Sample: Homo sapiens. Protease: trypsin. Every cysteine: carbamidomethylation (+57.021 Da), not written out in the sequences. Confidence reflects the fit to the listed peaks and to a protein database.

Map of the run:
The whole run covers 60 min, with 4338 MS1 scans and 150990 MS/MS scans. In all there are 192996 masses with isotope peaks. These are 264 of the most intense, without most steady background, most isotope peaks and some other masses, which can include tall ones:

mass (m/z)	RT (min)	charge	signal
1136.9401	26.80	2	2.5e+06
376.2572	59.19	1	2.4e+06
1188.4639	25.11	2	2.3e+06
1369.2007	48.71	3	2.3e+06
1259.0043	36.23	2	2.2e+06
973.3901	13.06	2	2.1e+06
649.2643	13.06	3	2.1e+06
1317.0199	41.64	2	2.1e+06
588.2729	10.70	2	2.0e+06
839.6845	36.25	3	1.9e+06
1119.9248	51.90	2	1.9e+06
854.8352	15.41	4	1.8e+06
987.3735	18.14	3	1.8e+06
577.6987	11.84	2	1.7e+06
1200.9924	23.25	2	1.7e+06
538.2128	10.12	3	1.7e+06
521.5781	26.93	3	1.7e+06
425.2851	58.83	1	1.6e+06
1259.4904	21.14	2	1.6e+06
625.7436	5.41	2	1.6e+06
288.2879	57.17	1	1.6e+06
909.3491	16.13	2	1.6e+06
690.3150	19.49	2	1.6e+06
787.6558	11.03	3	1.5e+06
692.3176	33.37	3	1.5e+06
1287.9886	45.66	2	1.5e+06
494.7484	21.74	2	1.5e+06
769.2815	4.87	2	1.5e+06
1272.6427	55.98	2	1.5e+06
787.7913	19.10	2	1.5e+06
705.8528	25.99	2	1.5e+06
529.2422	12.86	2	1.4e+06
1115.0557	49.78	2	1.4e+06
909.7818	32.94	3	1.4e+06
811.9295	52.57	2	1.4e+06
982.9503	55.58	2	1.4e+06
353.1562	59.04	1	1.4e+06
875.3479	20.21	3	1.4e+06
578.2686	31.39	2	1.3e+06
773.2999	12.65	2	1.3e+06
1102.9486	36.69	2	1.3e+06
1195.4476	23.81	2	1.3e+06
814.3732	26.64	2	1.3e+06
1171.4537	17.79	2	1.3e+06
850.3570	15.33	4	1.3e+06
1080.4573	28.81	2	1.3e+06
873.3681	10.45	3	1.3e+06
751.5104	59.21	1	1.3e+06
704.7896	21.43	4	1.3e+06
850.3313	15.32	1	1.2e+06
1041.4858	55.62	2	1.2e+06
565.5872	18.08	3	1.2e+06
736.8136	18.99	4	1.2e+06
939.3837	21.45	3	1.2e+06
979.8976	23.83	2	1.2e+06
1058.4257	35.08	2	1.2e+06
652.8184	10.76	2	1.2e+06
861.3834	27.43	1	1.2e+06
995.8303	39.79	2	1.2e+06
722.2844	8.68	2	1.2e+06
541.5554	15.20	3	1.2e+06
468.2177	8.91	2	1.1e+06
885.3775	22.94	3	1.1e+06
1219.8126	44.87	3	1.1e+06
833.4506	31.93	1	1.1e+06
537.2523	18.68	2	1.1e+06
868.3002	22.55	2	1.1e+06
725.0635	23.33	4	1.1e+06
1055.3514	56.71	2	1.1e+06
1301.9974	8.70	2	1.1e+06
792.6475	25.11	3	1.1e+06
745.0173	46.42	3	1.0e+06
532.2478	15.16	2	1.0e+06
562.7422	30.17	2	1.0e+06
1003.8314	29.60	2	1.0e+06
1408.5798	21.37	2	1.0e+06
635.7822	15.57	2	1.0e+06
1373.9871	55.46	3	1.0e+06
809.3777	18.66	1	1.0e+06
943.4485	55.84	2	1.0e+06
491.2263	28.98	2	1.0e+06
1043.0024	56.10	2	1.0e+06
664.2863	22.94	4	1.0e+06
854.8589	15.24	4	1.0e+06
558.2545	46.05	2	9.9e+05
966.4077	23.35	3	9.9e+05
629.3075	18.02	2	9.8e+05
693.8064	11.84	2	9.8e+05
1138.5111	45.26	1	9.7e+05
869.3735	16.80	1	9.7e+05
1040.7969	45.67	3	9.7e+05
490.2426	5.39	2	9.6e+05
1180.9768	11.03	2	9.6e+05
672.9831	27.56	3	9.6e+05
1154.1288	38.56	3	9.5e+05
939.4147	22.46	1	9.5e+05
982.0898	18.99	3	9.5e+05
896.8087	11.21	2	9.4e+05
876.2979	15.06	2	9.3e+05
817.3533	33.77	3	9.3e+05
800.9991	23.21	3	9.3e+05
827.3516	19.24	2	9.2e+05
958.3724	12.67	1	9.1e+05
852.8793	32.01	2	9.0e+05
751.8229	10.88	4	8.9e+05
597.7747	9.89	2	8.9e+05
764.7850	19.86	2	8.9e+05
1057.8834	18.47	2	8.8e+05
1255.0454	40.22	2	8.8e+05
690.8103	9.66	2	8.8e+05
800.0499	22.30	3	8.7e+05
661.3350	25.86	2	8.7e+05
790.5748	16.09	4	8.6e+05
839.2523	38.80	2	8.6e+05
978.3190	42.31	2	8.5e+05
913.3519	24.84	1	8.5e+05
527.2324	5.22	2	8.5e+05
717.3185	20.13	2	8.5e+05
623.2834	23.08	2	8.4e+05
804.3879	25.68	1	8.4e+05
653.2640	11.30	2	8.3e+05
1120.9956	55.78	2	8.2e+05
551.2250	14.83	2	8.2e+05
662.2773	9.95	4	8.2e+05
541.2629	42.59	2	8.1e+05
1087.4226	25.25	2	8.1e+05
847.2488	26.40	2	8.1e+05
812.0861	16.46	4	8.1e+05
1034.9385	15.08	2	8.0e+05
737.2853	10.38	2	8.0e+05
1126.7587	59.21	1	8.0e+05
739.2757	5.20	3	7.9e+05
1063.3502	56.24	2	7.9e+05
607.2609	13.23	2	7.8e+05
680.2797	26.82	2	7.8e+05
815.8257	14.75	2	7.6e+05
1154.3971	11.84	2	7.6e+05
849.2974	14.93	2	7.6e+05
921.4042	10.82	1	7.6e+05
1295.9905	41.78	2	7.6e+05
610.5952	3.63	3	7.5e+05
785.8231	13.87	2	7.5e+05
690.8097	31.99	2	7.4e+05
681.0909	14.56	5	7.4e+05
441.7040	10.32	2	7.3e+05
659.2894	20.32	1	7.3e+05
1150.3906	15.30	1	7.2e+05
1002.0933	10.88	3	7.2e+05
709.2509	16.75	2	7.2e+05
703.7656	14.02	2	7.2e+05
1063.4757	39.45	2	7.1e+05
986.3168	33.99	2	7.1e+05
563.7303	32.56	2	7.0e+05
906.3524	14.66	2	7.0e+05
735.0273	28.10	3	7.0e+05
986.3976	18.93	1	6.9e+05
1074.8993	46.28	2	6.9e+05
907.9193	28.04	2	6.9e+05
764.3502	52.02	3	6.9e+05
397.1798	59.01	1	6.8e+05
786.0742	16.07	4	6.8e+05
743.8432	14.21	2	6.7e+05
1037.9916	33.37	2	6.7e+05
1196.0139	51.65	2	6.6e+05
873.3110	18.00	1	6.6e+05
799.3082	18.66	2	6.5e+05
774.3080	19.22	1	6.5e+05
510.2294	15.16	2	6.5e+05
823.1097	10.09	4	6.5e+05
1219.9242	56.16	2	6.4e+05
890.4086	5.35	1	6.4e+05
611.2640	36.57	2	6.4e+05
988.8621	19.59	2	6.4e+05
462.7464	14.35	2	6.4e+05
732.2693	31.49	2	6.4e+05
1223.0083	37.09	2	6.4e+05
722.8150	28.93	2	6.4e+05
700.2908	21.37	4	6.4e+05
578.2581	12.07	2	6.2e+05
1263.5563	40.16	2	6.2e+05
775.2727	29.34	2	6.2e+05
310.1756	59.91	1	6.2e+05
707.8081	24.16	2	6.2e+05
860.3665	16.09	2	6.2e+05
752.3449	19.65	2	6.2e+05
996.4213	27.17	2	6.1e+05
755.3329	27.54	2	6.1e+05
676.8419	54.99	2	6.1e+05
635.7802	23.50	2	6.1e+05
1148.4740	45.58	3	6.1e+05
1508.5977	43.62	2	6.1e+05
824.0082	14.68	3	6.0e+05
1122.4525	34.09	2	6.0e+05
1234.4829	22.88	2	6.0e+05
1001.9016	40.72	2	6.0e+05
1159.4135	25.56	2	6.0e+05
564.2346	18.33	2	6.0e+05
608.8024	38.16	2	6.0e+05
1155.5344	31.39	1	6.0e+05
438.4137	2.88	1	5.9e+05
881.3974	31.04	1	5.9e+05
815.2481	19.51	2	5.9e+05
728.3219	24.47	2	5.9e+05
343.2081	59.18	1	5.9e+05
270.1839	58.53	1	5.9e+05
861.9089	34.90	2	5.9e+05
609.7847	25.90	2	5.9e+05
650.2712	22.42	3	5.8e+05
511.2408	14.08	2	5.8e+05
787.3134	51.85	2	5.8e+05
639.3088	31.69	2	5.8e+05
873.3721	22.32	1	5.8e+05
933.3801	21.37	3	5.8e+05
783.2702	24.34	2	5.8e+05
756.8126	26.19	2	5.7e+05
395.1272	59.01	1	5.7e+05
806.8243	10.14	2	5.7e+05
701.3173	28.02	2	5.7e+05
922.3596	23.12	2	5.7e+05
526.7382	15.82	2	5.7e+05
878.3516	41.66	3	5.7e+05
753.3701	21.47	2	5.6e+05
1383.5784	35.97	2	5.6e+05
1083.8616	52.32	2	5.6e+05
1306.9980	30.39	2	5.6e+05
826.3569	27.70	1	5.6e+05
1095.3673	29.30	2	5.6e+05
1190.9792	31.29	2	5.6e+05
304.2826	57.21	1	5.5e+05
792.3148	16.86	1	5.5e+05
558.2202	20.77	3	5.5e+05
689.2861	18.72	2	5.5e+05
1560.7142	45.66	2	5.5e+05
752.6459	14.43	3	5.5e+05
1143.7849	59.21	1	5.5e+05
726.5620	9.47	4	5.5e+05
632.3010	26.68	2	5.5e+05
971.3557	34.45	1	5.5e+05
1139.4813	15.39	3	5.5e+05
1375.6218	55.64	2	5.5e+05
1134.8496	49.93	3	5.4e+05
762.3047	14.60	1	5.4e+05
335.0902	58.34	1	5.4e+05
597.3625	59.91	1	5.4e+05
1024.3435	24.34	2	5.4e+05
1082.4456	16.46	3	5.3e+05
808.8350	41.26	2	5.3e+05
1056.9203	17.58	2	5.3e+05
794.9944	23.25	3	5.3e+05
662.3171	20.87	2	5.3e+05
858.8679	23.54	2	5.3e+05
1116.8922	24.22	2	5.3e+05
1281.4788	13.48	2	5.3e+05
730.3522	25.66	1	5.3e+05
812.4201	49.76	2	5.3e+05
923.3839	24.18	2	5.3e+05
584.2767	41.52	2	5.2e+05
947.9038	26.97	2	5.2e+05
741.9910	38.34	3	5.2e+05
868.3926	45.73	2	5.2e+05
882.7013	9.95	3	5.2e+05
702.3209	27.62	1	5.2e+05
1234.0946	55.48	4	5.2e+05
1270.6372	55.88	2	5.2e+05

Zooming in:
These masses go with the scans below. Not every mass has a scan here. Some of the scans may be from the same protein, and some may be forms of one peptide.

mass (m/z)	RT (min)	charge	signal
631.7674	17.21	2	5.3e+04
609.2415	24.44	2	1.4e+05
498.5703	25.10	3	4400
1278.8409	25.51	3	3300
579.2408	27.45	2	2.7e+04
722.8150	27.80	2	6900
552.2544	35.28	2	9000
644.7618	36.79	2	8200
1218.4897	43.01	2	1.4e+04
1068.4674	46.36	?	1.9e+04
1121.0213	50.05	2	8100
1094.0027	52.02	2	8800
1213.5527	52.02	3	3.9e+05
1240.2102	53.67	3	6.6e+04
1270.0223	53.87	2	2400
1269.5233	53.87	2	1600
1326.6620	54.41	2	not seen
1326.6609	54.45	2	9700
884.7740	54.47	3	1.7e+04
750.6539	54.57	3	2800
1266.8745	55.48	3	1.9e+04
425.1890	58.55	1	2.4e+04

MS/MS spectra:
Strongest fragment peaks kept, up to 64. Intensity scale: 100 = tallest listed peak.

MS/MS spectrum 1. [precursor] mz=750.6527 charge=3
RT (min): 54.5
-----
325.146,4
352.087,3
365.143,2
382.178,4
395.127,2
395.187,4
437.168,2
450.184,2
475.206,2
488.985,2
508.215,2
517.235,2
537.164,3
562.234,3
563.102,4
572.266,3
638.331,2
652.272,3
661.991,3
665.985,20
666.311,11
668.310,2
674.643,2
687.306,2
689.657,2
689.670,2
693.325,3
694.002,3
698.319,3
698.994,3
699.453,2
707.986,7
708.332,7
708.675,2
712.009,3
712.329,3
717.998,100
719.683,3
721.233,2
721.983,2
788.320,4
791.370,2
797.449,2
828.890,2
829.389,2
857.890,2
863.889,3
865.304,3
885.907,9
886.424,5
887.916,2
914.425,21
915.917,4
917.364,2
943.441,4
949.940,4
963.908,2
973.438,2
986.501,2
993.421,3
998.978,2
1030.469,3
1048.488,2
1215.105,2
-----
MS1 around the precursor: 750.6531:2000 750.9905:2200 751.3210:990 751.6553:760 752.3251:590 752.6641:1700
Annotation:
| m/z | ion |
|---|---|
| 788.320 | y6 |
| 917.364 | y7 +E |
| 572.266 | y9^2 +LL |
| 693.325 | y11^2 +LE |
| 828.890 | y14^2 +AEA |
| 885.907 | y16^2 +GG |
| 914.425 | y17^2 +G |
| 949.940 | y18^2 +A |
| 352.087 | b3 +SS[Phospho]P |
| 537.164 | b6 +AGG |
| 865.304 | b10 |
| 450.184 | y7-H2O^2 |
| 325.146 | b4-H3PO4 |
| 717.998 | precursor-H3PO4^3 |
| 829.389 | y14^2 iso1 |
Sequences that fit: {"SS[Phospho]PAGGGAEALELLEHCGVCR": "70%", "S[Phospho]SPAGGGAEALELLEHCGVCR": "30%"}
Source protein: Transcription intermediary factor 1-beta (TRIM28, Q13263)

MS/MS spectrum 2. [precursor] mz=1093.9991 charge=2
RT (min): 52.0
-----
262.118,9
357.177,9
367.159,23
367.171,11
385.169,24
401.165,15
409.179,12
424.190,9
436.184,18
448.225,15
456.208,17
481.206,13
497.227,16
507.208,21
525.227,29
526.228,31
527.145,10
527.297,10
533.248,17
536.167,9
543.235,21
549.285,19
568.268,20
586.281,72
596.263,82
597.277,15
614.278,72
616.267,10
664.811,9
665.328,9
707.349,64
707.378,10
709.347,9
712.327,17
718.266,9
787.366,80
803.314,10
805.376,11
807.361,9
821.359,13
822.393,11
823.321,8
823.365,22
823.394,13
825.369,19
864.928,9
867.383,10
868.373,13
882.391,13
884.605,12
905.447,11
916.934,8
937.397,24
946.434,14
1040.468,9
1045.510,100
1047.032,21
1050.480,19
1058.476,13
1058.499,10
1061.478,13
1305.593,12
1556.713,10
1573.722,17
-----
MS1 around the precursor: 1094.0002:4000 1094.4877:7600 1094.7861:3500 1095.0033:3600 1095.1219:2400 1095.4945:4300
Annotation:
| m/z | ion |
|---|---|
| 448.225 | y3 +ICR |
| 549.285 | y4 +T |
| 707.349 | y6 +SA |
| 822.393 | y7 +D |
| 937.397 | y8 +D |
| 1050.480 | y9 +L |
| 1305.593 | y12 +PGT |
| 1573.722 | y16 |
| 787.366 | y16^2 |
| 916.934 | y19^2 +TSA |
| 1058.476 | y22^2 +PEG |
| 456.208 | b5 |
| 543.235 | b6 +S |
| 614.278 | b7 +A |
| 825.369 | b10 +PGG |
| 882.391 | b11 +G |
| 1556.713 | y16-NH3 |
| 525.227 | b6-H2O |
| 596.263 | b7-H2O |
| 807.361 | b10-H2O |
| 586.281 | a7 |
| 357.177 | int(TSAP) |
| 385.169 | int(PEGT) |
Sequences that fit: {"APEGTSAPGGGPGTLDDSATICR": "99%"}
Source protein: Transcription intermediary factor 1-beta (TRIM28, Q13263)

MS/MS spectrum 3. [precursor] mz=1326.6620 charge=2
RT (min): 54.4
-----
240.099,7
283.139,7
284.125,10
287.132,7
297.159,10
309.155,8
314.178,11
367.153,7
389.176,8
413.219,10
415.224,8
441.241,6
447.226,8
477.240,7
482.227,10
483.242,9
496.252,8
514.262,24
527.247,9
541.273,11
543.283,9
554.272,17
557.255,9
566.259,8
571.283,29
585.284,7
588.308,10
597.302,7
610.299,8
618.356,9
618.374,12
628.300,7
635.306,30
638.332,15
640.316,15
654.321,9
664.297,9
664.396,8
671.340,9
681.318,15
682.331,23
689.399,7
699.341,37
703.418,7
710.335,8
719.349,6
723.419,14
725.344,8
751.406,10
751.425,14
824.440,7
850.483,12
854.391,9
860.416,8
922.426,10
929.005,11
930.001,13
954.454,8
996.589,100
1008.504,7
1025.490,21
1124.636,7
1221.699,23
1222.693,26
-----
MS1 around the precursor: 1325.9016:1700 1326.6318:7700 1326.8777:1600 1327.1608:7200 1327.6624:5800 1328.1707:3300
Annotation:
| m/z | ion |
|---|---|
| 618.356 | y6 |
| 689.399 | y7 +A |
| 996.589 | y10 +PPL |
| 1124.636 | y12 +GA |
| 1221.699 | y13 +P |
| 413.219 | b6 |
| 514.262 | b7 +T |
| 571.283 | b8 +G |
| 699.341 | b9 +Q |
| 954.454 | b12 +PGT |
| 1025.490 | b13 +A |
| 496.252 | b7-H2O |
| 681.318 | b9-H2O |
| 543.283 | a8 |
| 283.139 | int(GQP) |
| 287.132 | int(TGQ) |
| 1222.693 | y13 iso1 |
Sequences that fit: {"GAAAAATGQPGTAPAGT[Phospho]PGAPPLAGMAIVK": "90%"}
Source protein: Transcription intermediary factor 1-beta (TRIM28, Q13263)

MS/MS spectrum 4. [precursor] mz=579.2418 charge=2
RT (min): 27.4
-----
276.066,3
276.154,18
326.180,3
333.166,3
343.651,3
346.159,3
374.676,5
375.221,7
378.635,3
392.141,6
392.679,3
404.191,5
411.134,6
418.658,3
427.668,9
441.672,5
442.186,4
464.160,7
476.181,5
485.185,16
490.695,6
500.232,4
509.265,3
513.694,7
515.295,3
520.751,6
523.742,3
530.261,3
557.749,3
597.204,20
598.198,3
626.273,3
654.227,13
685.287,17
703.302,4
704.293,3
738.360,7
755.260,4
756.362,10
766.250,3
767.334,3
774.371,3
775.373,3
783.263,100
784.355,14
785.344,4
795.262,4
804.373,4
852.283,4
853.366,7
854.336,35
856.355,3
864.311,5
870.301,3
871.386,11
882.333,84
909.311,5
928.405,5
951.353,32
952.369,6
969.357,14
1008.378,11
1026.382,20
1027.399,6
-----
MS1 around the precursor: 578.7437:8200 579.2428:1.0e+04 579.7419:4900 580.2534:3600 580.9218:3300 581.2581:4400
Annotation:
| m/z | ion |
|---|---|
| 276.154 | y3 +SGL |
| 375.221 | y4 +V |
| 411.134 | b3 +SRS[Phospho] |
| 597.204 | b5 +GE |
| 654.227 | b6 +G |
| 783.263 | b7 +E |
| 392.141 | b7^2 |
| 882.333 | b8 +V |
| 441.672 | b8^2 |
| 969.357 | b9 +S |
| 485.185 | b9^2 |
| 1026.382 | b10 +G |
| 513.694 | b10^2 |
| 685.287 | b7-H3PO4 |
| 784.355 | b8-H3PO4 |
| 864.311 | b8-H2O |
| 392.679 | b8-H3PO4^2 |
| 871.386 | b9-H3PO4 |
| 951.353 | b9-H2O |
| 476.181 | b9-H2O^2 |
| 928.405 | b10-H3PO4 |
| 1008.378 | b10-H2O |
| 854.336 | a8 |
| 530.261 | precursor-H3PO4^2 |
Sequences that fit: {"SRS[Phospho]GEGEVSGL": "65%", "S[Phospho]RSGEGEVSGL": "30%"}
Source protein: Transcription intermediary factor 1-beta (TRIM28, Q13263)

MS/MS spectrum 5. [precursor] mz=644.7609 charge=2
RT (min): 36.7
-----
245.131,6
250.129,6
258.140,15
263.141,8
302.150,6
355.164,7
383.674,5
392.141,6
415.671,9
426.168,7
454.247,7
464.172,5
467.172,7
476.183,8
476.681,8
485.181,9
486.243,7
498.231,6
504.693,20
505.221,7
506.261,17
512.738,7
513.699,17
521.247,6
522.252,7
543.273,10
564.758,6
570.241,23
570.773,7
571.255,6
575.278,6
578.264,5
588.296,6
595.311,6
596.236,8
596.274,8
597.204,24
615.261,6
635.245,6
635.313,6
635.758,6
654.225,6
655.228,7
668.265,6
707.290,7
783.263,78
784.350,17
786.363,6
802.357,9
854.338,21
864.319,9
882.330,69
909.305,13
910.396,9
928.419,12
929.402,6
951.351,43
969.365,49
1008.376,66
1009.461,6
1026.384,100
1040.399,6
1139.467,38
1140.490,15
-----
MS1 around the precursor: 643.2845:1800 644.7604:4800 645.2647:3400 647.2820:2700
Annotation:
| m/z | ion |
|---|---|
| 263.141 | y2 +LM |
| 506.261 | y5 +VSG |
| 635.313 | y6 +E |
| 597.204 | b5 |
| 654.225 | b6 +G |
| 783.263 | b7 +E |
| 392.141 | b7^2 |
| 882.330 | b8 +V |
| 969.365 | b9 +S |
| 485.181 | b9^2 |
| 1026.384 | b10 +G |
| 513.699 | b10^2 |
| 1139.467 | b11 +L |
| 570.241 | b11^2 |
| 245.131 | y2-H2O |
| 302.150 | y3-H2O |
| 784.350 | b8-H3PO4 |
| 864.319 | b8-H2O |
| 951.351 | b9-H2O |
| 476.183 | b9-H2O^2 |
| 476.681 | b9-NH3^2 |
| 928.419 | b10-H3PO4 |
| 1008.376 | b10-H2O |
| 504.693 | b10-H2O^2 |
| 521.247 | b11-H3PO4^2 |
| 854.338 | a8 |
| 635.758 | precursor-H2O^2 |
Sequences that fit: {"SRS[Phospho]GEGEVSGLM": "90%", "S[Phospho]RSGEGEVSGLM": "10%"}
Source protein: Transcription intermediary factor 1-beta (TRIM28, Q13263)

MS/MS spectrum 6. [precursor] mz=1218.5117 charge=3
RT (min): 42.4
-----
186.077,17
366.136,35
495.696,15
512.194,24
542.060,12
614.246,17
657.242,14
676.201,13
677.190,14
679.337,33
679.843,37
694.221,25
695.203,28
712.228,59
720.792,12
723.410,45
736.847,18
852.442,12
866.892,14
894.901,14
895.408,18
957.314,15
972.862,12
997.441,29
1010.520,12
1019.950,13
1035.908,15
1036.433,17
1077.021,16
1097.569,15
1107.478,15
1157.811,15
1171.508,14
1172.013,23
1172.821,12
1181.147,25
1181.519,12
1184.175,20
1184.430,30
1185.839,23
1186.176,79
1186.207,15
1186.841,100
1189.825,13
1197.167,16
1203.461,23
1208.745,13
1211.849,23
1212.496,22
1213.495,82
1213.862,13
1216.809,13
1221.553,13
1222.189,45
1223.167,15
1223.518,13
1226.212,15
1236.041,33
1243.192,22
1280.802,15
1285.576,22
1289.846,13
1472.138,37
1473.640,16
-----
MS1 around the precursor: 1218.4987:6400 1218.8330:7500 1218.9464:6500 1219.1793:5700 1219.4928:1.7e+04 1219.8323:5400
Annotation:
| m/z | ion |
|---|---|
| 723.410 | y7 |
| 852.442 | y8 +E |
| 1010.520 | y10 +SA |
| 679.337 | y13^2 +PYS |
| 736.847 | y14^2 +D |
| 894.901 | y18^2 |
| 1171.508 | y23^2 |
| 712.228 | b7 |
| 1184.430 | b11 |
| 614.246 | b7-H3PO4 |
| 694.221 | b7-H2O |
| 695.203 | b7-NH3 |
| 1185.839 | precursor-H3PO4^3 |
| 1197.167 | precursor-CH4SO^3 |
| 1212.496 | precursor-H2O^3 |
| 679.843 | y13^2 iso1 |
| 895.408 | y18^2 iso1 |
| 1172.013 | y23^2 iso1 |
| 1186.176 | precursor-H3PO4^3 iso1 |
Sequences that fit: {"QGSGS[Phospho]SQPM[Oxidation]EVQEGYGFGSGDDPYSSAEPHVSGVK": "40%", "QGS[Phospho]GSSQPM[Oxidation]EVQEGYGFGSGDDPYSSAEPHVSGVK": "35%", "QGSGSS[Phospho]QPM[Oxidation]EVQEGYGFGSGDDPYSSAEPHVSGVK": "15%"}
Source protein: Transcription intermediary factor 1-beta (TRIM28, Q13263)

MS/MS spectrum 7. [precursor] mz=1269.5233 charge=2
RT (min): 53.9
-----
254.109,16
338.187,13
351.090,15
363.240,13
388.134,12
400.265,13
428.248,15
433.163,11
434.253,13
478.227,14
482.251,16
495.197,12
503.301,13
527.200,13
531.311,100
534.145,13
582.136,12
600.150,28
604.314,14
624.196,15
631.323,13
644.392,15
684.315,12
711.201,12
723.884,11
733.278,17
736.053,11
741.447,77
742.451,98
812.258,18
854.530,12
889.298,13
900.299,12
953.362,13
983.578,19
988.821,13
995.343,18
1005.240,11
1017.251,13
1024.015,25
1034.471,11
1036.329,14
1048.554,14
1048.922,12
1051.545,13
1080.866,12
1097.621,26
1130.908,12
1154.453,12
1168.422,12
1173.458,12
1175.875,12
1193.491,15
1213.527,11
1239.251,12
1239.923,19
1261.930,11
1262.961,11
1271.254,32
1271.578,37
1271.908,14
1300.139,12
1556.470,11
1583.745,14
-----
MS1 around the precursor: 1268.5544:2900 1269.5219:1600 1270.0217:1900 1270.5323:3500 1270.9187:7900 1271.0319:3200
Annotation:
| m/z | ion |
|---|---|
| 434.253 | y4 |
| 531.311 | y5 +P |
| 644.392 | y6 +L |
| 741.447 | y7 +P |
| 854.530 | y8 +L |
| 983.578 | y9 +E |
| 1097.621 | y10 +N |
| 600.150 | b5 |
| 582.136 | b5-H2O |
| 1005.240 | b8-NH3 |
| 995.343 | b9-H3PO4 |
Sequences that fit: {"NCS[Phospho]GTFCDACSTNELPLPSSIK": "70%", "NCSGT[Phospho]FCDACSTNELPLPSSIK": "15%", "something unlisted": "15%"}
Source protein: Isoform 3 of Protein RUFY3 (RUFY3, Q7L099-3) (or a close relative)

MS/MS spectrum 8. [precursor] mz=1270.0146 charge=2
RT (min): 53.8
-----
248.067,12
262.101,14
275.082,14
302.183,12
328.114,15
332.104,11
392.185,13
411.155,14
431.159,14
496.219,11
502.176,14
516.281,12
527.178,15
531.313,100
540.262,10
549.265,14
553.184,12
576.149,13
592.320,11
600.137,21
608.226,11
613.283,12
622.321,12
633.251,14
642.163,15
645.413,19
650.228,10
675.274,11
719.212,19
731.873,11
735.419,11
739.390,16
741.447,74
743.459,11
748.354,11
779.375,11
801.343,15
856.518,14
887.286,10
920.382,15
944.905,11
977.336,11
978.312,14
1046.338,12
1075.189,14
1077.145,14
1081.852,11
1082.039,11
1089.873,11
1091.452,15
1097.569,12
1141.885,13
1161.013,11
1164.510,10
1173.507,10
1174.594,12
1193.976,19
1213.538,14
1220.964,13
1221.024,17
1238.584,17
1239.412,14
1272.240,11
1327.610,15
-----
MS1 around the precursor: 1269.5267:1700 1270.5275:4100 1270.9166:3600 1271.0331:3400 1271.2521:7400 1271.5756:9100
Annotation:
| m/z | ion |
|---|---|
| 531.313 | y5 |
| 741.447 | y7 +PL |
| 275.082 | b2 +NC |
| 502.176 | b5-H2O |
| 650.228 | b6-NH3 |
Sequences that fit: {"NCSGTFCDACS[Phospho]TNELPLPSSIK at M+1": "35%", "NCSGTFCDACST[Phospho]NELPLPSSIK at M+1": "20%", "something unlisted": "45%"}
Source protein: Isoform 3 of Protein RUFY3 (RUFY3, Q7L099-3) (or a close relative), if the peptide is right

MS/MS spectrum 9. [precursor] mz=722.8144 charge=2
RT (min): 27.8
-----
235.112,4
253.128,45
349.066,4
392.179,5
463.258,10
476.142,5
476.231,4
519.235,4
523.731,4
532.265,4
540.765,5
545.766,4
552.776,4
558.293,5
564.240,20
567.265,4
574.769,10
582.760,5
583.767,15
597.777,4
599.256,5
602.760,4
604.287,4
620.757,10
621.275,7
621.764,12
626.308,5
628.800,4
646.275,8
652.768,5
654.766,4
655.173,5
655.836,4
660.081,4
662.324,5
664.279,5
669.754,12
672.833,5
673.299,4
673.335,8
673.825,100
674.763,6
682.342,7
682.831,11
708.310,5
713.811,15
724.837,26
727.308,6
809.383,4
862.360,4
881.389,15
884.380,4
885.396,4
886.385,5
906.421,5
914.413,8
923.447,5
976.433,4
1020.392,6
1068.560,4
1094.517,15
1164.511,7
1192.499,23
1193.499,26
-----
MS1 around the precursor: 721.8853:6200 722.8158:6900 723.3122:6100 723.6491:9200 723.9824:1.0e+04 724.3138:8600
Annotation:
| m/z | ion |
|---|---|
| 253.128 | y2 +PH |
| 463.258 | y4 +PL |
| 727.308 | y6 +PS[Phospho] |
| 881.389 | y8 +PG |
| 583.767 | y10^2 +ER |
| 564.240 | b4 |
| 1192.499 | b10 |
| 1068.560 | y10-H3PO4 |
| 574.769 | y10-H2O^2 |
| 884.380 | b8-H3PO4 |
| 1094.517 | b10-H3PO4 |
| 673.825 | precursor-H3PO4^2 |
| 713.811 | precursor-H2O^2 |
| 1193.499 | b10 iso1 |
Sequences that fit: {"YDERPGPS[Phospho]PLPH": "65%", "something unlisted": "35%"}
Source protein: U1 small nuclear ribonucleoprotein 70 kDa (SNRNP70, P08621), if the peptide is right

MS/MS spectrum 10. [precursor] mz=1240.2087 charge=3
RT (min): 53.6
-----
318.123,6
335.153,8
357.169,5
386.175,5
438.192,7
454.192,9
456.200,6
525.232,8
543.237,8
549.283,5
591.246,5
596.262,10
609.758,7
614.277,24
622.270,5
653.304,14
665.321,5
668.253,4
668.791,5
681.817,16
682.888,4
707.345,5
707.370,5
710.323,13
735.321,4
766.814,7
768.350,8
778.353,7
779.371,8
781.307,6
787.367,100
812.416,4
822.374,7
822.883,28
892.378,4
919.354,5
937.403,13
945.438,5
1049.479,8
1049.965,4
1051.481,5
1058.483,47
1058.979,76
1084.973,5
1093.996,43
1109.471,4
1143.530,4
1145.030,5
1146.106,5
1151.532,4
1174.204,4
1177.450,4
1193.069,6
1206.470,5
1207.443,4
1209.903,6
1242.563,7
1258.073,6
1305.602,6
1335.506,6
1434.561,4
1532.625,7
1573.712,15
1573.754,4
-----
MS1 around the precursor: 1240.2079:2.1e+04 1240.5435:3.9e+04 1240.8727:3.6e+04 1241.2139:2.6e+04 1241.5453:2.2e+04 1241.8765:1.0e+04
Annotation:
| m/z | ion |
|---|---|
| 335.153 | y2 +CR |
| 549.283 | y4 +TI |
| 707.345 | y6 +SA |
| 822.374 | y7 +D |
| 937.403 | y8 +D |
| 1151.532 | y10 +TL |
| 1305.602 | y12 +PG |
| 653.304 | y12^2 |
| 681.817 | y13^2 +G |
| 710.323 | y14^2 +G |
| 1573.712 | y16 +PG |
| 787.367 | y16^2 |
| 822.883 | y17^2 +A |
| 945.438 | y20^2 +GTS |
| 1058.483 | y22^2 +PE |
| 1093.996 | y23^2 +A |
| 1143.530 | y24^2 +V |
| 1193.069 | y25^2 +V |
| 781.307 | b8 |
| 1532.625 | b15 |
| 318.123 | y2-NH3 |
| 596.262 | y11-NH3^2 |
| 778.353 | y16-H2O^2 |
| 1049.479 | y22-H2O^2 |
| 1049.965 | y22-NH3^2 |
| 543.237 | int(PEGTSA) |
| 1058.979 | y22^2 iso1 |
Sequences that fit: {"LAS[Phospho]PSGSTSS[Phospho]GLEVVAPEGTSAPGGGPGTLDDSATICR": "20%", "LAS[Phospho]PSGSTS[Phospho]SGLEVVAPEGTSAPGGGPGTLDDSATICR": "20%", "LASPS[Phospho]GSTSS[Phospho]GLEVVAPEGTSAPGGGPGTLDDSATICR": "10%", "LASPS[Phospho]GSTS[Phospho]SGLEVVAPEGTSAPGGGPGTLDDSATICR": "5%", "something unlisted": "45%"}
Source protein: Transcription intermediary factor 1-beta (TRIM28, Q13263), if the peptide is right

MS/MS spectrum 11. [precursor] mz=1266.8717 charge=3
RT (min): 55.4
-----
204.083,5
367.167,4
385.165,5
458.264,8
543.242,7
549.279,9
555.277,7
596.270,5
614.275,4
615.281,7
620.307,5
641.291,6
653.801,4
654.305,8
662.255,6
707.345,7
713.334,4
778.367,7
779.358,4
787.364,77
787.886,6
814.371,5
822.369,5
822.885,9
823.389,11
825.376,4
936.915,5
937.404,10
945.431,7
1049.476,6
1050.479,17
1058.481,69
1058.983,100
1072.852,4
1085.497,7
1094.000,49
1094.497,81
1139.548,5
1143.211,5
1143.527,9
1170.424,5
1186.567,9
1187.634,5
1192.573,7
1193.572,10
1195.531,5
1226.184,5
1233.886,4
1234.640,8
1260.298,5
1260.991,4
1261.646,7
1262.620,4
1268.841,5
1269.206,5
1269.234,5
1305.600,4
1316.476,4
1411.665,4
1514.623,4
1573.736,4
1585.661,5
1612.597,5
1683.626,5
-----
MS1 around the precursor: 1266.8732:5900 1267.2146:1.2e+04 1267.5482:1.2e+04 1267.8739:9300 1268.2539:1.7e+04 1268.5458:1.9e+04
Annotation:
| m/z | ion |
|---|---|
| 549.279 | y4 |
| 620.307 | y5 +A |
| 707.345 | y6 +S |
| 822.369 | y7 +D |
| 937.404 | y8 +D |
| 1050.479 | y9 +L |
| 1305.600 | y12 +PGT |
| 1573.736 | y16 |
| 787.364 | y16^2 |
| 822.885 | y17^2 +A |
| 945.431 | y20^2 +GTS |
| 1058.481 | y22^2 +PE |
| 1094.000 | y23^2 +A |
| 1143.527 | y24^2 +V |
| 1612.597 | b15 |
| 1683.626 | b16 +A |
| 596.270 | y11-NH3^2 |
| 778.367 | y16-H2O^2 |
| 814.371 | y17-NH3^2 |
| 936.915 | y20-NH3^2 |
| 1049.476 | y22-H2O^2 |
| 1085.497 | y23-NH3^2 |
| 662.255 | b7-H3PO4 |
| 1316.476 | b13-H3PO4 |
| 1514.623 | b15-H3PO4 |
| 1585.661 | b16-H3PO4 |
| 543.242 | int(PEGTSA) |
| 823.389 | y17^2 iso1 |
| 1058.983 | y22^2 iso1 |
| 1094.497 | y23^2 iso1 |
Sequences that fit: {"LAS[Phospho]PS[Phospho]GSTS[Phospho]SGLEVVAPEGTSAPGGGPGTLDDSATICR": "15%", "LAS[Phospho]PS[Phospho]GSTSS[Phospho]GLEVVAPEGTSAPGGGPGTLDDSATICR": "15%", "LAS[Phospho]PSGS[Phospho]TSS[Phospho]GLEVVAPEGTSAPGGGPGTLDDSATICR": "15%", "LAS[Phospho]PSGS[Phospho]TS[Phospho]SGLEVVAPEGTSAPGGGPGTLDDSATICR": "15%", "something unlisted": "40%"}
Source protein: Transcription intermediary factor 1-beta (TRIM28, Q13263), if the peptide is right

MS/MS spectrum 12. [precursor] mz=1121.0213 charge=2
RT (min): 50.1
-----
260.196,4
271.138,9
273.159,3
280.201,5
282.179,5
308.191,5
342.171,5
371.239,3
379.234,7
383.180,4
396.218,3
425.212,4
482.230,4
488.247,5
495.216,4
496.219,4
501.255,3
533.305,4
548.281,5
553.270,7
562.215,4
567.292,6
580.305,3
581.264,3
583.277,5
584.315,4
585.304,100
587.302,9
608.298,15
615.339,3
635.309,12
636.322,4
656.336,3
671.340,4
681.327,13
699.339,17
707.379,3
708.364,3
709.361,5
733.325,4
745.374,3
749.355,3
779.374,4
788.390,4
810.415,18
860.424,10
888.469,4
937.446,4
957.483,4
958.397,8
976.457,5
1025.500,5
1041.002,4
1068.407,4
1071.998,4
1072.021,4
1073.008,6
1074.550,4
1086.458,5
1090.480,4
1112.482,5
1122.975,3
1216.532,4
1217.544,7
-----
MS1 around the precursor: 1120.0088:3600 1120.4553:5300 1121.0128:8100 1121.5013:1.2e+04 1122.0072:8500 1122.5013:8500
Relative to scan 3, this peptide measures about 411.28 Da lighter. Shared peaks include scan 3's b9 and b13. Moved by the same mass: scan 3's y10 to 585.304 (y6 here), y13 to 810.415 (y9 here).
Annotation:
| m/z | ion |
|---|---|
| 488.247 | y5 |
| 585.304 | y6 +P |
| 656.336 | y7 +A |
| 810.415 | y9 +PG |
| 1216.532 | y13 |
| 271.138 | b4 |
| 342.171 | b5 +A |
| 699.339 | b9 |
| 1025.500 | b13 |
| 553.270 | b8-H2O |
| 681.327 | b9-H2O |
| 779.374 | b10-NH3 |
| 937.446 | b12-NH3 |
| 671.340 | a9 |
| 1072.021 | precursor-H3PO4^2 |
| 1112.482 | precursor-NH3^2 |
| 282.179 | int(PLA) |
| 379.234 | int(APPL) |
| 533.305 | int(PGAPPL) |
Sequences that fit: {"GAAAAATGQPGTAPAGT[Phospho]PGAPPLAGM": "90%"}
Source protein: Transcription intermediary factor 1-beta (TRIM28, Q13263)

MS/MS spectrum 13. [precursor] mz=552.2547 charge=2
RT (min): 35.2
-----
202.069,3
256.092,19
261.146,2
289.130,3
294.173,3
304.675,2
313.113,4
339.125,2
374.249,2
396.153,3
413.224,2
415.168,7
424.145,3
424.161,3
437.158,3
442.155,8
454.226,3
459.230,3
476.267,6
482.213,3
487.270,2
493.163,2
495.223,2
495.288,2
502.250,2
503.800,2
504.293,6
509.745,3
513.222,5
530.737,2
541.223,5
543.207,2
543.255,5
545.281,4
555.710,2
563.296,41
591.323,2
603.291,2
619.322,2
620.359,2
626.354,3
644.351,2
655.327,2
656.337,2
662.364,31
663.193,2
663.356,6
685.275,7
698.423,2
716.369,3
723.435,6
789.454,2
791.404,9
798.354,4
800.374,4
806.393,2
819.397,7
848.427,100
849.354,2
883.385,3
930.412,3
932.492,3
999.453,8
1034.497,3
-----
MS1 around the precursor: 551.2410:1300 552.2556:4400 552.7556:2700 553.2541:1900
Annotation:
| m/z | ion |
|---|---|
| 476.267 | y4 |
| 563.296 | y5 +S |
| 662.364 | y6 +V |
| 791.404 | y7 +E |
| 848.427 | y8 +G |
| 1034.497 | y10 +GE |
| 256.092 | b3 +S[Dehydrated]GE |
| 313.113 | b4 +G |
| 442.155 | b5 +E |
| 541.223 | b6 +V |
| 685.275 | b8 +SG |
| 798.354 | b9 +L |
| 289.130 | y2-NH3 |
| 545.281 | y5-H2O |
| 644.351 | y6-H2O |
| 424.145 | b5-H2O |
| 543.255 | precursor-H2O^2 |
Sequences that fit: {"S[Dehydrated]GEGEVSGLMR": "80%", "SGE[Dehydrated]GEVSGLMR": "10%"}
Source protein: Transcription intermediary factor 1-beta (TRIM28, Q13263)

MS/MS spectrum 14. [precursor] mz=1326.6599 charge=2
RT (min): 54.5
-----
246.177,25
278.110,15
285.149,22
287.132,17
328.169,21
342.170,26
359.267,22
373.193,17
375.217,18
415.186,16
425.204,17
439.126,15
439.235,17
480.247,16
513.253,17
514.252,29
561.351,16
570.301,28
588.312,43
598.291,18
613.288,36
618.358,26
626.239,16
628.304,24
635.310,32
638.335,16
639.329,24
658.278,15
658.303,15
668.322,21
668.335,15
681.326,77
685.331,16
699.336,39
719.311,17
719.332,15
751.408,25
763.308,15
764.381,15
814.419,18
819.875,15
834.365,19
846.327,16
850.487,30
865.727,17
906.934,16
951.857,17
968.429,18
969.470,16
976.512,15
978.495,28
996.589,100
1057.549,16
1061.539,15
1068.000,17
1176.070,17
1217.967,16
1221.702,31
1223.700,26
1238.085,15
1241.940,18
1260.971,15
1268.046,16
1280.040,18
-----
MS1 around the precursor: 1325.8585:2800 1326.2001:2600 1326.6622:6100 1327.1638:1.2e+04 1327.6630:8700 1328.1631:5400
Same precursor as scan 3 and at about the same time. The peaks in common include scan 3's b7, b9, y6, y10 and y13.
Annotation:
| m/z | ion |
|---|---|
| 246.177 | y2 +VK |
| 359.267 | y3 +I |
| 561.351 | y5 +MA |
| 618.358 | y6 +G |
| 996.589 | y10 |
| 1221.702 | y13 +PGA |
| 814.419 | y17^2 |
| 514.252 | b7 |
| 699.336 | b9 +GQ |
| 1061.539 | y23-NH3^2 |
| 681.326 | b9-H2O |
| 287.132 | int(TGQ) |
Sequences that fit: {"GAAAAATGQPGTAPAGT[Phospho]PGAPPLAGMAIVK": "85%", "GAAAAATGQPGT[Phospho]APAGTPGAPPLAGMAIVK": "5%"}
Source protein: Transcription intermediary factor 1-beta (TRIM28, Q13263)

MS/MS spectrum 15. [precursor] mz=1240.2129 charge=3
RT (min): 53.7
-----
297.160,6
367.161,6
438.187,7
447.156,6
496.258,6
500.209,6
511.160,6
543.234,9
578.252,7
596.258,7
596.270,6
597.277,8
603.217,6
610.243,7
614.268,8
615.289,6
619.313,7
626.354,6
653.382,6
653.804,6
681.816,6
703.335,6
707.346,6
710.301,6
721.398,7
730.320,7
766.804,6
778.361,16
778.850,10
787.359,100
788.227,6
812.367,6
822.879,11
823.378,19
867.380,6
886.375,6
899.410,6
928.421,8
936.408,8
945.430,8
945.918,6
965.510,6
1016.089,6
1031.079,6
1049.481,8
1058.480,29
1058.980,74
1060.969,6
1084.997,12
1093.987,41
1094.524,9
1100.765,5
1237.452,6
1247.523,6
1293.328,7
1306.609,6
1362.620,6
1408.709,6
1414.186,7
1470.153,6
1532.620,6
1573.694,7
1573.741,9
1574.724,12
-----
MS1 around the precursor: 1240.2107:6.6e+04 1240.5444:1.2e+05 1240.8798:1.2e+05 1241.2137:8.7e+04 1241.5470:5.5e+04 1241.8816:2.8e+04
Annotation:
| m/z | ion |
|---|---|
| 707.346 | y6 |
| 1362.620 | y13 |
| 681.816 | y13^2 |
| 787.359 | y16^2 +PGG |
| 822.879 | y17^2 +A |
| 945.430 | y20^2 +GTS |
| 1058.480 | y22^2 +PE |
| 1093.987 | y23^2 +A |
| 1532.620 | b15 |
| 596.270 | y11-NH3^2 |
| 730.320 | y15-NH3^2 |
| 778.361 | y16-H2O^2 |
| 778.850 | y16-NH3^2 |
| 1049.481 | y22-H2O^2 |
| 1084.997 | y23-H2O^2 |
| 543.234 | int(PEGTSA) |
| 823.378 | y17^2 iso1 |
Sequences that fit: {"LAS[Phospho]PSGS[Phospho]TSSGLEVVAPEGTSAPGGGPGTLDDSATICR": "10%", "LAS[Phospho]PSGSTS[Phospho]SGLEVVAPEGTSAPGGGPGTLDDSATICR": "10%", "LAS[Phospho]PS[Phospho]GSTSSGLEVVAPEGTSAPGGGPGTLDDSATICR": "10%", "LAS[Phospho]PSGSTSS[Phospho]GLEVVAPEGTSAPGGGPGTLDDSATICR": "5%", "something unlisted": "65%"}
Source protein: Transcription intermediary factor 1-beta (TRIM28, Q13263), if the peptide is right

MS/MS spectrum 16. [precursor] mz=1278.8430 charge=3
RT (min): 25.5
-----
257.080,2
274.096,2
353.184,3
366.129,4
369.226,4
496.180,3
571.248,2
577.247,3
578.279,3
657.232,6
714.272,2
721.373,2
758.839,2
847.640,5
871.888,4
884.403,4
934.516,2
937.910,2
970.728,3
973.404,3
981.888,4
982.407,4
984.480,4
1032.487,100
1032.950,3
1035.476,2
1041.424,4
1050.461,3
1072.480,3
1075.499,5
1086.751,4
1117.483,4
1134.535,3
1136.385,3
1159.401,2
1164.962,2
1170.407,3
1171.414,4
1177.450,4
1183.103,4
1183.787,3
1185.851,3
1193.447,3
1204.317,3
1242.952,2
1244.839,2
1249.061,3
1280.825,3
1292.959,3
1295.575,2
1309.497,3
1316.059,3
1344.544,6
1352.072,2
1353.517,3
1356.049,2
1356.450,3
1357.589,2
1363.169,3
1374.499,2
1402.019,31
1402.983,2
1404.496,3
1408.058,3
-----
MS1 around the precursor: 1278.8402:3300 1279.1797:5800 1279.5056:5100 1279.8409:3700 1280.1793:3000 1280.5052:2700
Annotation: no assignments
Sequences that fit: unassigned

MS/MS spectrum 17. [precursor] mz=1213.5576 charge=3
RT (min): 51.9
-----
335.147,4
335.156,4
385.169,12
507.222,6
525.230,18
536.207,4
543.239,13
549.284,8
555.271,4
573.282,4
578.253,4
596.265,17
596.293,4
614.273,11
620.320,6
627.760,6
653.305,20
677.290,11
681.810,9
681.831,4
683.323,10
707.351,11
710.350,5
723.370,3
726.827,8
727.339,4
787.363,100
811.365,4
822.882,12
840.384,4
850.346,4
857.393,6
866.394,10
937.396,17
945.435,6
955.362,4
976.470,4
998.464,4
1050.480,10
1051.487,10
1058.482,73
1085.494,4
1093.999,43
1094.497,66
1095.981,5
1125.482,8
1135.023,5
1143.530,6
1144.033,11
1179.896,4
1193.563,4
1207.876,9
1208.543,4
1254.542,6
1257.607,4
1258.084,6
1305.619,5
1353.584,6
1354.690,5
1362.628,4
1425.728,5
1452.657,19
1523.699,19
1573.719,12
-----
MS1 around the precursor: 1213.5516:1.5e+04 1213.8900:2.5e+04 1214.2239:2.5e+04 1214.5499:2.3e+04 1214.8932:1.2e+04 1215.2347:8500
Against scan 2, the neutral mass is about 1451.67 Da heavier. The two peak together, so the shorter may have broken off the longer in the ion source. Shared peaks include scan 2's y4, y6, y8, y9, y12, y16, y16^2 and y22^2.
Annotation:
| m/z | ion |
|---|---|
| 335.147 | y2 +CR |
| 549.284 | y4 +TI |
| 620.320 | y5 +A |
| 707.351 | y6 +S |
| 937.396 | y8 +DD |
| 1050.480 | y9 +L |
| 1208.543 | y11 +GT |
| 1305.619 | y12 +P |
| 653.305 | y12^2 |
| 1362.628 | y13 +G |
| 681.810 | y13^2 |
| 1573.719 | y16 +PGG |
| 787.363 | y16^2 |
| 822.882 | y17^2 +A |
| 866.394 | y18^2 +S |
| 945.435 | y20^2 +GT |
| 1058.482 | y22^2 +PE |
| 1093.999 | y23^2 +A |
| 1143.530 | y24^2 +V |
| 1257.607 | y26^2 +EV |
| 536.207 | b5 |
| 955.362 | b10 |
| 1125.482 | b12 +GL |
| 1254.542 | b13 +E |
| 1353.584 | b14 +V |
| 1452.657 | b15 +V |
| 1523.699 | b16 +A |
| 596.265 | y11-NH3^2 |
| 1085.494 | y23-NH3^2 |
| 1135.023 | y24-NH3^2 |
| 683.323 | b8-H3PO4 |
| 850.346 | b9-H2O |
| 857.393 | b10-H3PO4 |
| 1354.690 | b15-H3PO4 |
| 1425.728 | b16-H3PO4 |
| 1207.876 | precursor-NH3^3 |
| 385.169 | int(PEGT) |
| 543.239 | int(PEGTSA) |
| 1051.487 | y9 iso1 |
| 1094.497 | y23^2 iso1 |
| 1144.033 | y24^2 iso1 |
Sequences that fit: {"LAS[Phospho]PSGSTSSGLEVVAPEGTSAPGGGPGTLDDSATICR": "65%", "LASPS[Phospho]GSTSSGLEVVAPEGTSAPGGGPGTLDDSATICR": "15%", "LASPSGS[Phospho]TSSGLEVVAPEGTSAPGGGPGTLDDSATICR": "5%", "something unlisted": "15%"}
Source protein: Transcription intermediary factor 1-beta (TRIM28, Q13263)

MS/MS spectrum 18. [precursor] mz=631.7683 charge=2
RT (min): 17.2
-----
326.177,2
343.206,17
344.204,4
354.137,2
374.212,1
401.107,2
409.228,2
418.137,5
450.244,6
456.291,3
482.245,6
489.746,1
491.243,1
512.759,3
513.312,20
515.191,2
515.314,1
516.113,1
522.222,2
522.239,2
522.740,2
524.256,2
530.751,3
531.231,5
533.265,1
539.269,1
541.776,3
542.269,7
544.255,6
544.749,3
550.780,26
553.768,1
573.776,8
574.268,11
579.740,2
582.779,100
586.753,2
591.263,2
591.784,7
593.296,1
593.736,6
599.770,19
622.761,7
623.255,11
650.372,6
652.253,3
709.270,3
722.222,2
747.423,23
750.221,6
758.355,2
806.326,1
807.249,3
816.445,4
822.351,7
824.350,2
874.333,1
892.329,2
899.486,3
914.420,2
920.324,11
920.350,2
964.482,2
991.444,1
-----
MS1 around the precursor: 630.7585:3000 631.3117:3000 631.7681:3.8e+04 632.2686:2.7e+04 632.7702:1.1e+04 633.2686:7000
Annotation:
| m/z | ion |
|---|---|
| 343.206 | y3 +PAR |
| 456.291 | y4 +L |
| 513.312 | y5 +G |
| 650.372 | y6 +H |
| 747.423 | y7 +P |
| 374.212 | y7^2 |
| 914.420 | y8 +S[Phospho] |
| 531.231 | y9^2 +M[Oxidation] |
| 516.113 | b4 |
| 750.221 | b6 +PH |
| 807.249 | b7 +G |
| 920.324 | b8 +L |
| 326.177 | y3-NH3 |
| 816.445 | y8-H3PO4 |
| 482.245 | y9-H3PO4^2 |
| 522.222 | y9-H2O^2 |
| 539.269 | y10-H3PO4^2 |
| 579.740 | y10-NH3^2 |
| 418.137 | b4-H3PO4 |
| 515.191 | b5-H3PO4 |
| 652.253 | b6-H3PO4 |
| 709.270 | b7-H3PO4 |
| 822.351 | b8-H3PO4 |
| 892.329 | a8 |
| 582.779 | precursor-H3PO4^2 |
| 599.770 | precursor-CH4SO^2 |
| 622.761 | precursor-H2O^2 |
| 623.255 | precursor-NH3^2 |
Sequences that fit: {"SNM[Oxidation]S[Phospho]PHGLPAR": "99%"}
Source protein: Metastasis-associated protein MTA1 (MTA1, Q13330)

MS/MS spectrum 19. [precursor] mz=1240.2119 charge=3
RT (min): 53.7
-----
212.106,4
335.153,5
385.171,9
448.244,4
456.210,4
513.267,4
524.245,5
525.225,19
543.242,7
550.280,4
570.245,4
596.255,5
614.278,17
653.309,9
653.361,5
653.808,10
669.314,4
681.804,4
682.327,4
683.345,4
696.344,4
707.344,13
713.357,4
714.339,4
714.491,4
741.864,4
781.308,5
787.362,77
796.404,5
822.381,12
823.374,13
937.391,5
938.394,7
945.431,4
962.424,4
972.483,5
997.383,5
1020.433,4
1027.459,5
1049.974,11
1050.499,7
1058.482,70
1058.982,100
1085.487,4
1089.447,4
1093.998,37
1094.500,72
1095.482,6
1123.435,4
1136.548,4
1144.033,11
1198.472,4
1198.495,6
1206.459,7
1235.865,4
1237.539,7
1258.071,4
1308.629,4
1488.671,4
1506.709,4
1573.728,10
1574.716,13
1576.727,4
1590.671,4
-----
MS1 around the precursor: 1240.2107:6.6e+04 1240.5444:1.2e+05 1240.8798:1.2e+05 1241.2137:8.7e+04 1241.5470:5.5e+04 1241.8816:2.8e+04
Annotation:
| m/z | ion |
|---|---|
| 335.153 | y2 +CR |
| 707.344 | y6 |
| 822.381 | y7 +D |
| 937.391 | y8 +D |
| 1050.499 | y9 +L |
| 653.309 | y12^2 +PGT |
| 1573.728 | y16 |
| 787.362 | y16^2 |
| 945.431 | y20^2 |
| 1058.482 | y22^2 +PE |
| 1093.998 | y23^2 +A |
| 513.267 | b6 |
| 781.308 | b8 +S[Phospho]T |
| 1049.974 | y22-NH3^2 |
| 1085.487 | y23-NH3^2 |
| 683.345 | b8-H3PO4 |
| 385.171 | int(PEGT) |
| 543.242 | int(PEGTSA) |
| 653.808 | y12^2 iso1 |
| 1058.982 | y22^2 iso1 |
| 1094.500 | y23^2 iso1 |
Sequences that fit: {"LASPSGS[Phospho]TSS[Phospho]GLEVVAPEGTSAPGGGPGTLDDSATICR": "20%", "LAS[Phospho]PSGSTSS[Phospho]GLEVVAPEGTSAPGGGPGTLDDSATICR": "15%", "LASPSGS[Phospho]TS[Phospho]SGLEVVAPEGTSAPGGGPGTLDDSATICR": "15%", "LAS[Phospho]PSGSTS[Phospho]SGLEVVAPEGTSAPGGGPGTLDDSATICR": "10%", "something unlisted": "40%"}
Source protein: Transcription intermediary factor 1-beta (TRIM28, Q13263), if the peptide is right

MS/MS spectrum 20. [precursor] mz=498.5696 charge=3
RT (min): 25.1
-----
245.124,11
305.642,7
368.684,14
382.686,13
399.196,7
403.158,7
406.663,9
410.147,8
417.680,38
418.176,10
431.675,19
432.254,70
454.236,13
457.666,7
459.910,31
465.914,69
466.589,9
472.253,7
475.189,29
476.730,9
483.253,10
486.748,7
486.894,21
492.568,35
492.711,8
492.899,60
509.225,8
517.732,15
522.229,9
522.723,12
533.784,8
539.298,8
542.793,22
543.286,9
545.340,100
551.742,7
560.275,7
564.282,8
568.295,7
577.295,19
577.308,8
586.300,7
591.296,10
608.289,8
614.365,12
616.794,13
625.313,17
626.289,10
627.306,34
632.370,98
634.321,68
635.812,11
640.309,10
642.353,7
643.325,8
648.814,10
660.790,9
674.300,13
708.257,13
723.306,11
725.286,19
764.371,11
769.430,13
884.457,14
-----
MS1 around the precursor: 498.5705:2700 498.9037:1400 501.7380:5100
Annotation:
| m/z | ion |
|---|---|
| 432.254 | y4 |
| 545.340 | y5 +L |
| 632.370 | y6 +S |
| 769.430 | y7 +H |
| 884.457 | y8 +D |
| 542.793 | y10^2 +LS |
| 626.289 | y11^2 +S[Phospho] |
| 410.147 | b3 +KNS[Phospho] |
| 725.286 | b6 +LSD |
| 431.675 | b7^2 +H |
| 475.189 | b8^2 +S |
| 616.794 | b11^2 +LGI |
| 245.124 | y2-NH3 |
| 614.365 | y6-H2O |
| 533.784 | y10-H2O^2 |
| 577.308 | y11-H3PO4^2 |
| 634.321 | y12-H3PO4^2 |
| 674.300 | y12-H2O^2 |
| 627.306 | b6-H3PO4 |
| 708.257 | b6-NH3 |
| 764.371 | b7-H3PO4 |
| 382.686 | b7-H3PO4^2 |
| 522.723 | b9-H2O^2 |
| 465.914 | precursor-H3PO4^3 |
| 492.568 | precursor-H2O^3 |
| 492.899 | precursor-NH3^3 |
Sequences that fit: {"KNS[Phospho]LSDHSLGISR": "80%", "KNSLS[Phospho]DHSLGISR": "20%"}
Source protein: DNA-binding protein inhibitor ID-2 (ID2, Q02363)

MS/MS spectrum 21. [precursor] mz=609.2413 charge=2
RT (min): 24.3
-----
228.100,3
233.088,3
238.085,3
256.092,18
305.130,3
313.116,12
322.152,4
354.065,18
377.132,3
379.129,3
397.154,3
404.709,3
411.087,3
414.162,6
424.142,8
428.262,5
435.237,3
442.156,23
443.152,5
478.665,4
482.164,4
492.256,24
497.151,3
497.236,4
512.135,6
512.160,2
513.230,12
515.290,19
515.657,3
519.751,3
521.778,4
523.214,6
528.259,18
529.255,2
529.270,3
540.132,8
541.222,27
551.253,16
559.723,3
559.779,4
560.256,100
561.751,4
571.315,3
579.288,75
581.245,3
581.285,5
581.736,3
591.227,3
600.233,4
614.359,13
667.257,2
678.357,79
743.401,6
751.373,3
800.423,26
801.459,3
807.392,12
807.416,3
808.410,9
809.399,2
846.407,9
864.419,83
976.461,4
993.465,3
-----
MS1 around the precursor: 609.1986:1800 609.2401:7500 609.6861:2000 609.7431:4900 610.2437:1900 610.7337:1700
Annotation:
| m/z | ion |
|---|---|
| 322.152 | y2 +M[Oxidation]R |
| 435.237 | y3 +L |
| 492.256 | y4 +G |
| 579.288 | y5 +S |
| 678.357 | y6 +V |
| 807.392 | y7 +E |
| 864.419 | y8 +G |
| 993.465 | y9 +E |
| 497.236 | y9^2 |
| 354.065 | b3 +S[Phospho]GE |
| 411.087 | b4 +G |
| 540.132 | b5 +E |
| 305.130 | y2-NH3 |
| 428.262 | y4-CH4SO |
| 515.290 | y5-CH4SO |
| 614.359 | y6-CH4SO |
| 743.401 | y7-CH4SO |
| 800.423 | y8-CH4SO |
| 846.407 | y8-H2O |
| 256.092 | b3-H3PO4 |
| 313.116 | b4-H3PO4 |
| 442.156 | b5-H3PO4 |
| 541.222 | b6-H3PO4 |
| 512.135 | a5 |
| 560.256 | precursor-H3PO4^2 |
| 600.233 | precursor-H2O^2 |
Sequences that fit: {"S[Phospho]GEGEVSGLM[Oxidation]R": "99%"}
Source protein: Transcription intermediary factor 1-beta (TRIM28, Q13263)

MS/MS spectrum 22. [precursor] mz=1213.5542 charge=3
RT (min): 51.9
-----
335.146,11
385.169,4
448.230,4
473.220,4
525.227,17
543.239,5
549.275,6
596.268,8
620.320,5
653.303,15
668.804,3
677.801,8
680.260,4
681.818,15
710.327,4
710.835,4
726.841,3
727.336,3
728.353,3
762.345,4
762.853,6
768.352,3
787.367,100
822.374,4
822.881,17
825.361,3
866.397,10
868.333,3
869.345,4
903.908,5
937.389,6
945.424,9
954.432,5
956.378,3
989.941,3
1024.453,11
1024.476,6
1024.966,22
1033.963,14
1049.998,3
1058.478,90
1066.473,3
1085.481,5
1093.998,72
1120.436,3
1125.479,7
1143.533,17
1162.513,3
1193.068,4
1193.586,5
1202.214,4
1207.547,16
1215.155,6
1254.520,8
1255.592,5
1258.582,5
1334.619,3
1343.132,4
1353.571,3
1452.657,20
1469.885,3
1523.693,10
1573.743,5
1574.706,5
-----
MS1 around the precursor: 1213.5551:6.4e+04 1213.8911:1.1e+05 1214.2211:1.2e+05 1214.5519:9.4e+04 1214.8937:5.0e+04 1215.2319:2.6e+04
Compared with scan 2, this peptide measures about 1451.66 Da heavier. The two peak together, so the shorter may have broken off the longer in the ion source. The peaks in common include that scan's y3, y4, y8, y16, y16^2 and y22^2.
Annotation:
| m/z | ion |
|---|---|
| 335.146 | y2 +CR |
| 448.230 | y3 +I |
| 549.275 | y4 +T |
| 620.320 | y5 +A |
| 822.374 | y7 +DS |
| 937.389 | y8 +D |
| 653.303 | y12^2 |
| 681.818 | y13^2 +G |
| 710.327 | y14^2 +G |
| 1573.743 | y16 +PG |
| 787.367 | y16^2 |
| 822.881 | y17^2 +A |
| 866.397 | y18^2 +S |
| 945.424 | y20^2 +GT |
| 1058.478 | y22^2 +PE |
| 1093.998 | y23^2 +A |
| 1143.533 | y24^2 +V |
| 1193.068 | y25^2 +V |
| 680.260 | b7 |
| 868.333 | b9 +TS |
| 1125.479 | b12 +SGL |
| 1254.520 | b13 +E |
| 1353.571 | b14 +V |
| 1452.657 | b15 +V |
| 1523.693 | b16 +A |
| 596.268 | y11-NH3^2 |
| 1085.481 | y23-NH3^2 |
| 1255.592 | b14-H3PO4 |
| 1207.547 | precursor-H2O^3 |
| 385.169 | int(PEGT) |
| 543.239 | int(PEGTSA) |
Sequences that fit: {"LAS[Phospho]PSGSTSSGLEVVAPEGTSAPGGGPGTLDDSATICR": "60%", "LASPS[Phospho]GSTSSGLEVVAPEGTSAPGGGPGTLDDSATICR": "20%", "LASPSGS[Phospho]TSSGLEVVAPEGTSAPGGGPGTLDDSATICR": "15%"}
Source protein: Transcription intermediary factor 1-beta (TRIM28, Q13263)

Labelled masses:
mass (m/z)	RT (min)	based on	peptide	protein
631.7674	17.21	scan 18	SNM[Oxidation]S[Phospho]PHGLPAR	MTA1
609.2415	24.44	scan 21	S[Phospho]GEGEVSGLM[Oxidation]R	TRIM28
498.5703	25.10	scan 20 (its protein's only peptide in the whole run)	KNS[Phospho]LSDHSLGISR (site uncertain)	ID2 (rests on one peptide)
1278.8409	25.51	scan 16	unassigned	-
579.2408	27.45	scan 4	SRS[Phospho]GEGEVSGL (site uncertain)	TRIM28
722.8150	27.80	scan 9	YDERPGPS[Phospho]PLPH (uncertain)	SNRNP70, if the peptide is right
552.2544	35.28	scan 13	S[Dehydrated]GEGEVSGLMR (site uncertain)	TRIM28
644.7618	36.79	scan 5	SRS[Phospho]GEGEVSGLM (site uncertain)	TRIM28
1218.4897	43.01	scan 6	QGSGS[Phospho]SQPM[Oxidation]EVQEGYGFGSGDDPYSSAEPHVSGVK (site uncertain)	TRIM28
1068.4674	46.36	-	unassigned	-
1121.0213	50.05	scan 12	GAAAAATGQPGTAPAGT[Phospho]PGAPPLAGM	TRIM28
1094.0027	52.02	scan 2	APEGTSAPGGGPGTLDDSATICR	TRIM28
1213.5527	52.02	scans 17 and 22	LAS[Phospho]PSGSTSSGLEVVAPEGTSAPGGGPGTLDDSATICR (site uncertain)	TRIM28
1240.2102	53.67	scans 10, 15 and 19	LAS[Phospho]PSGSTSS[Phospho]GLEVVAPEGTSAPGGGPGTLDDSATICR (only a guess)	TRIM28, if the peptide is right
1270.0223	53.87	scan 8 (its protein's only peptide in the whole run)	NCSGTFCDACS[Phospho]TNELPLPSSIK at M+1 (only a guess)	RUFY3 (or a close relative), if the peptide is right (rests on one peptide)
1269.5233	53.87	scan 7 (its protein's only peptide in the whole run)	NCS[Phospho]GTFCDACSTNELPLPSSIK (site uncertain)	RUFY3 (or a close relative) (rests on one peptide)
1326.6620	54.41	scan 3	GAAAAATGQPGTAPAGT[Phospho]PGAPPLAGMAIVK	TRIM28
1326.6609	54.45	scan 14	GAAAAATGQPGTAPAGT[Phospho]PGAPPLAGMAIVK (site uncertain)	TRIM28
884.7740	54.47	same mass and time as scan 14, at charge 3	GAAAAATGQPGTAPAGT[Phospho]PGAPPLAGMAIVK (site uncertain)	TRIM28
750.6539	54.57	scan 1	SS[Phospho]PAGGGAEALELLEHCGVCR (site uncertain)	TRIM28
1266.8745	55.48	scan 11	LAS[Phospho]PS[Phospho]GSTS[Phospho]SGLEVVAPEGTSAPGGGPGTLDDSATICR (only a guess)	TRIM28, if the peptide is right
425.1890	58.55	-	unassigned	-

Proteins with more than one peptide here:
- Scans 1, 2, 3, 4, 5, 6, 12, 13, 14, 17, 21 and 22: 9 peptides of Transcription intermediary factor 1-beta (TRIM28, Q13263). These scans cover residues 49-69, 435-469, 471-483, 525-554 and 592-629 of its 835 residues. Scans 10, 11, 15 and 19 may belong here too.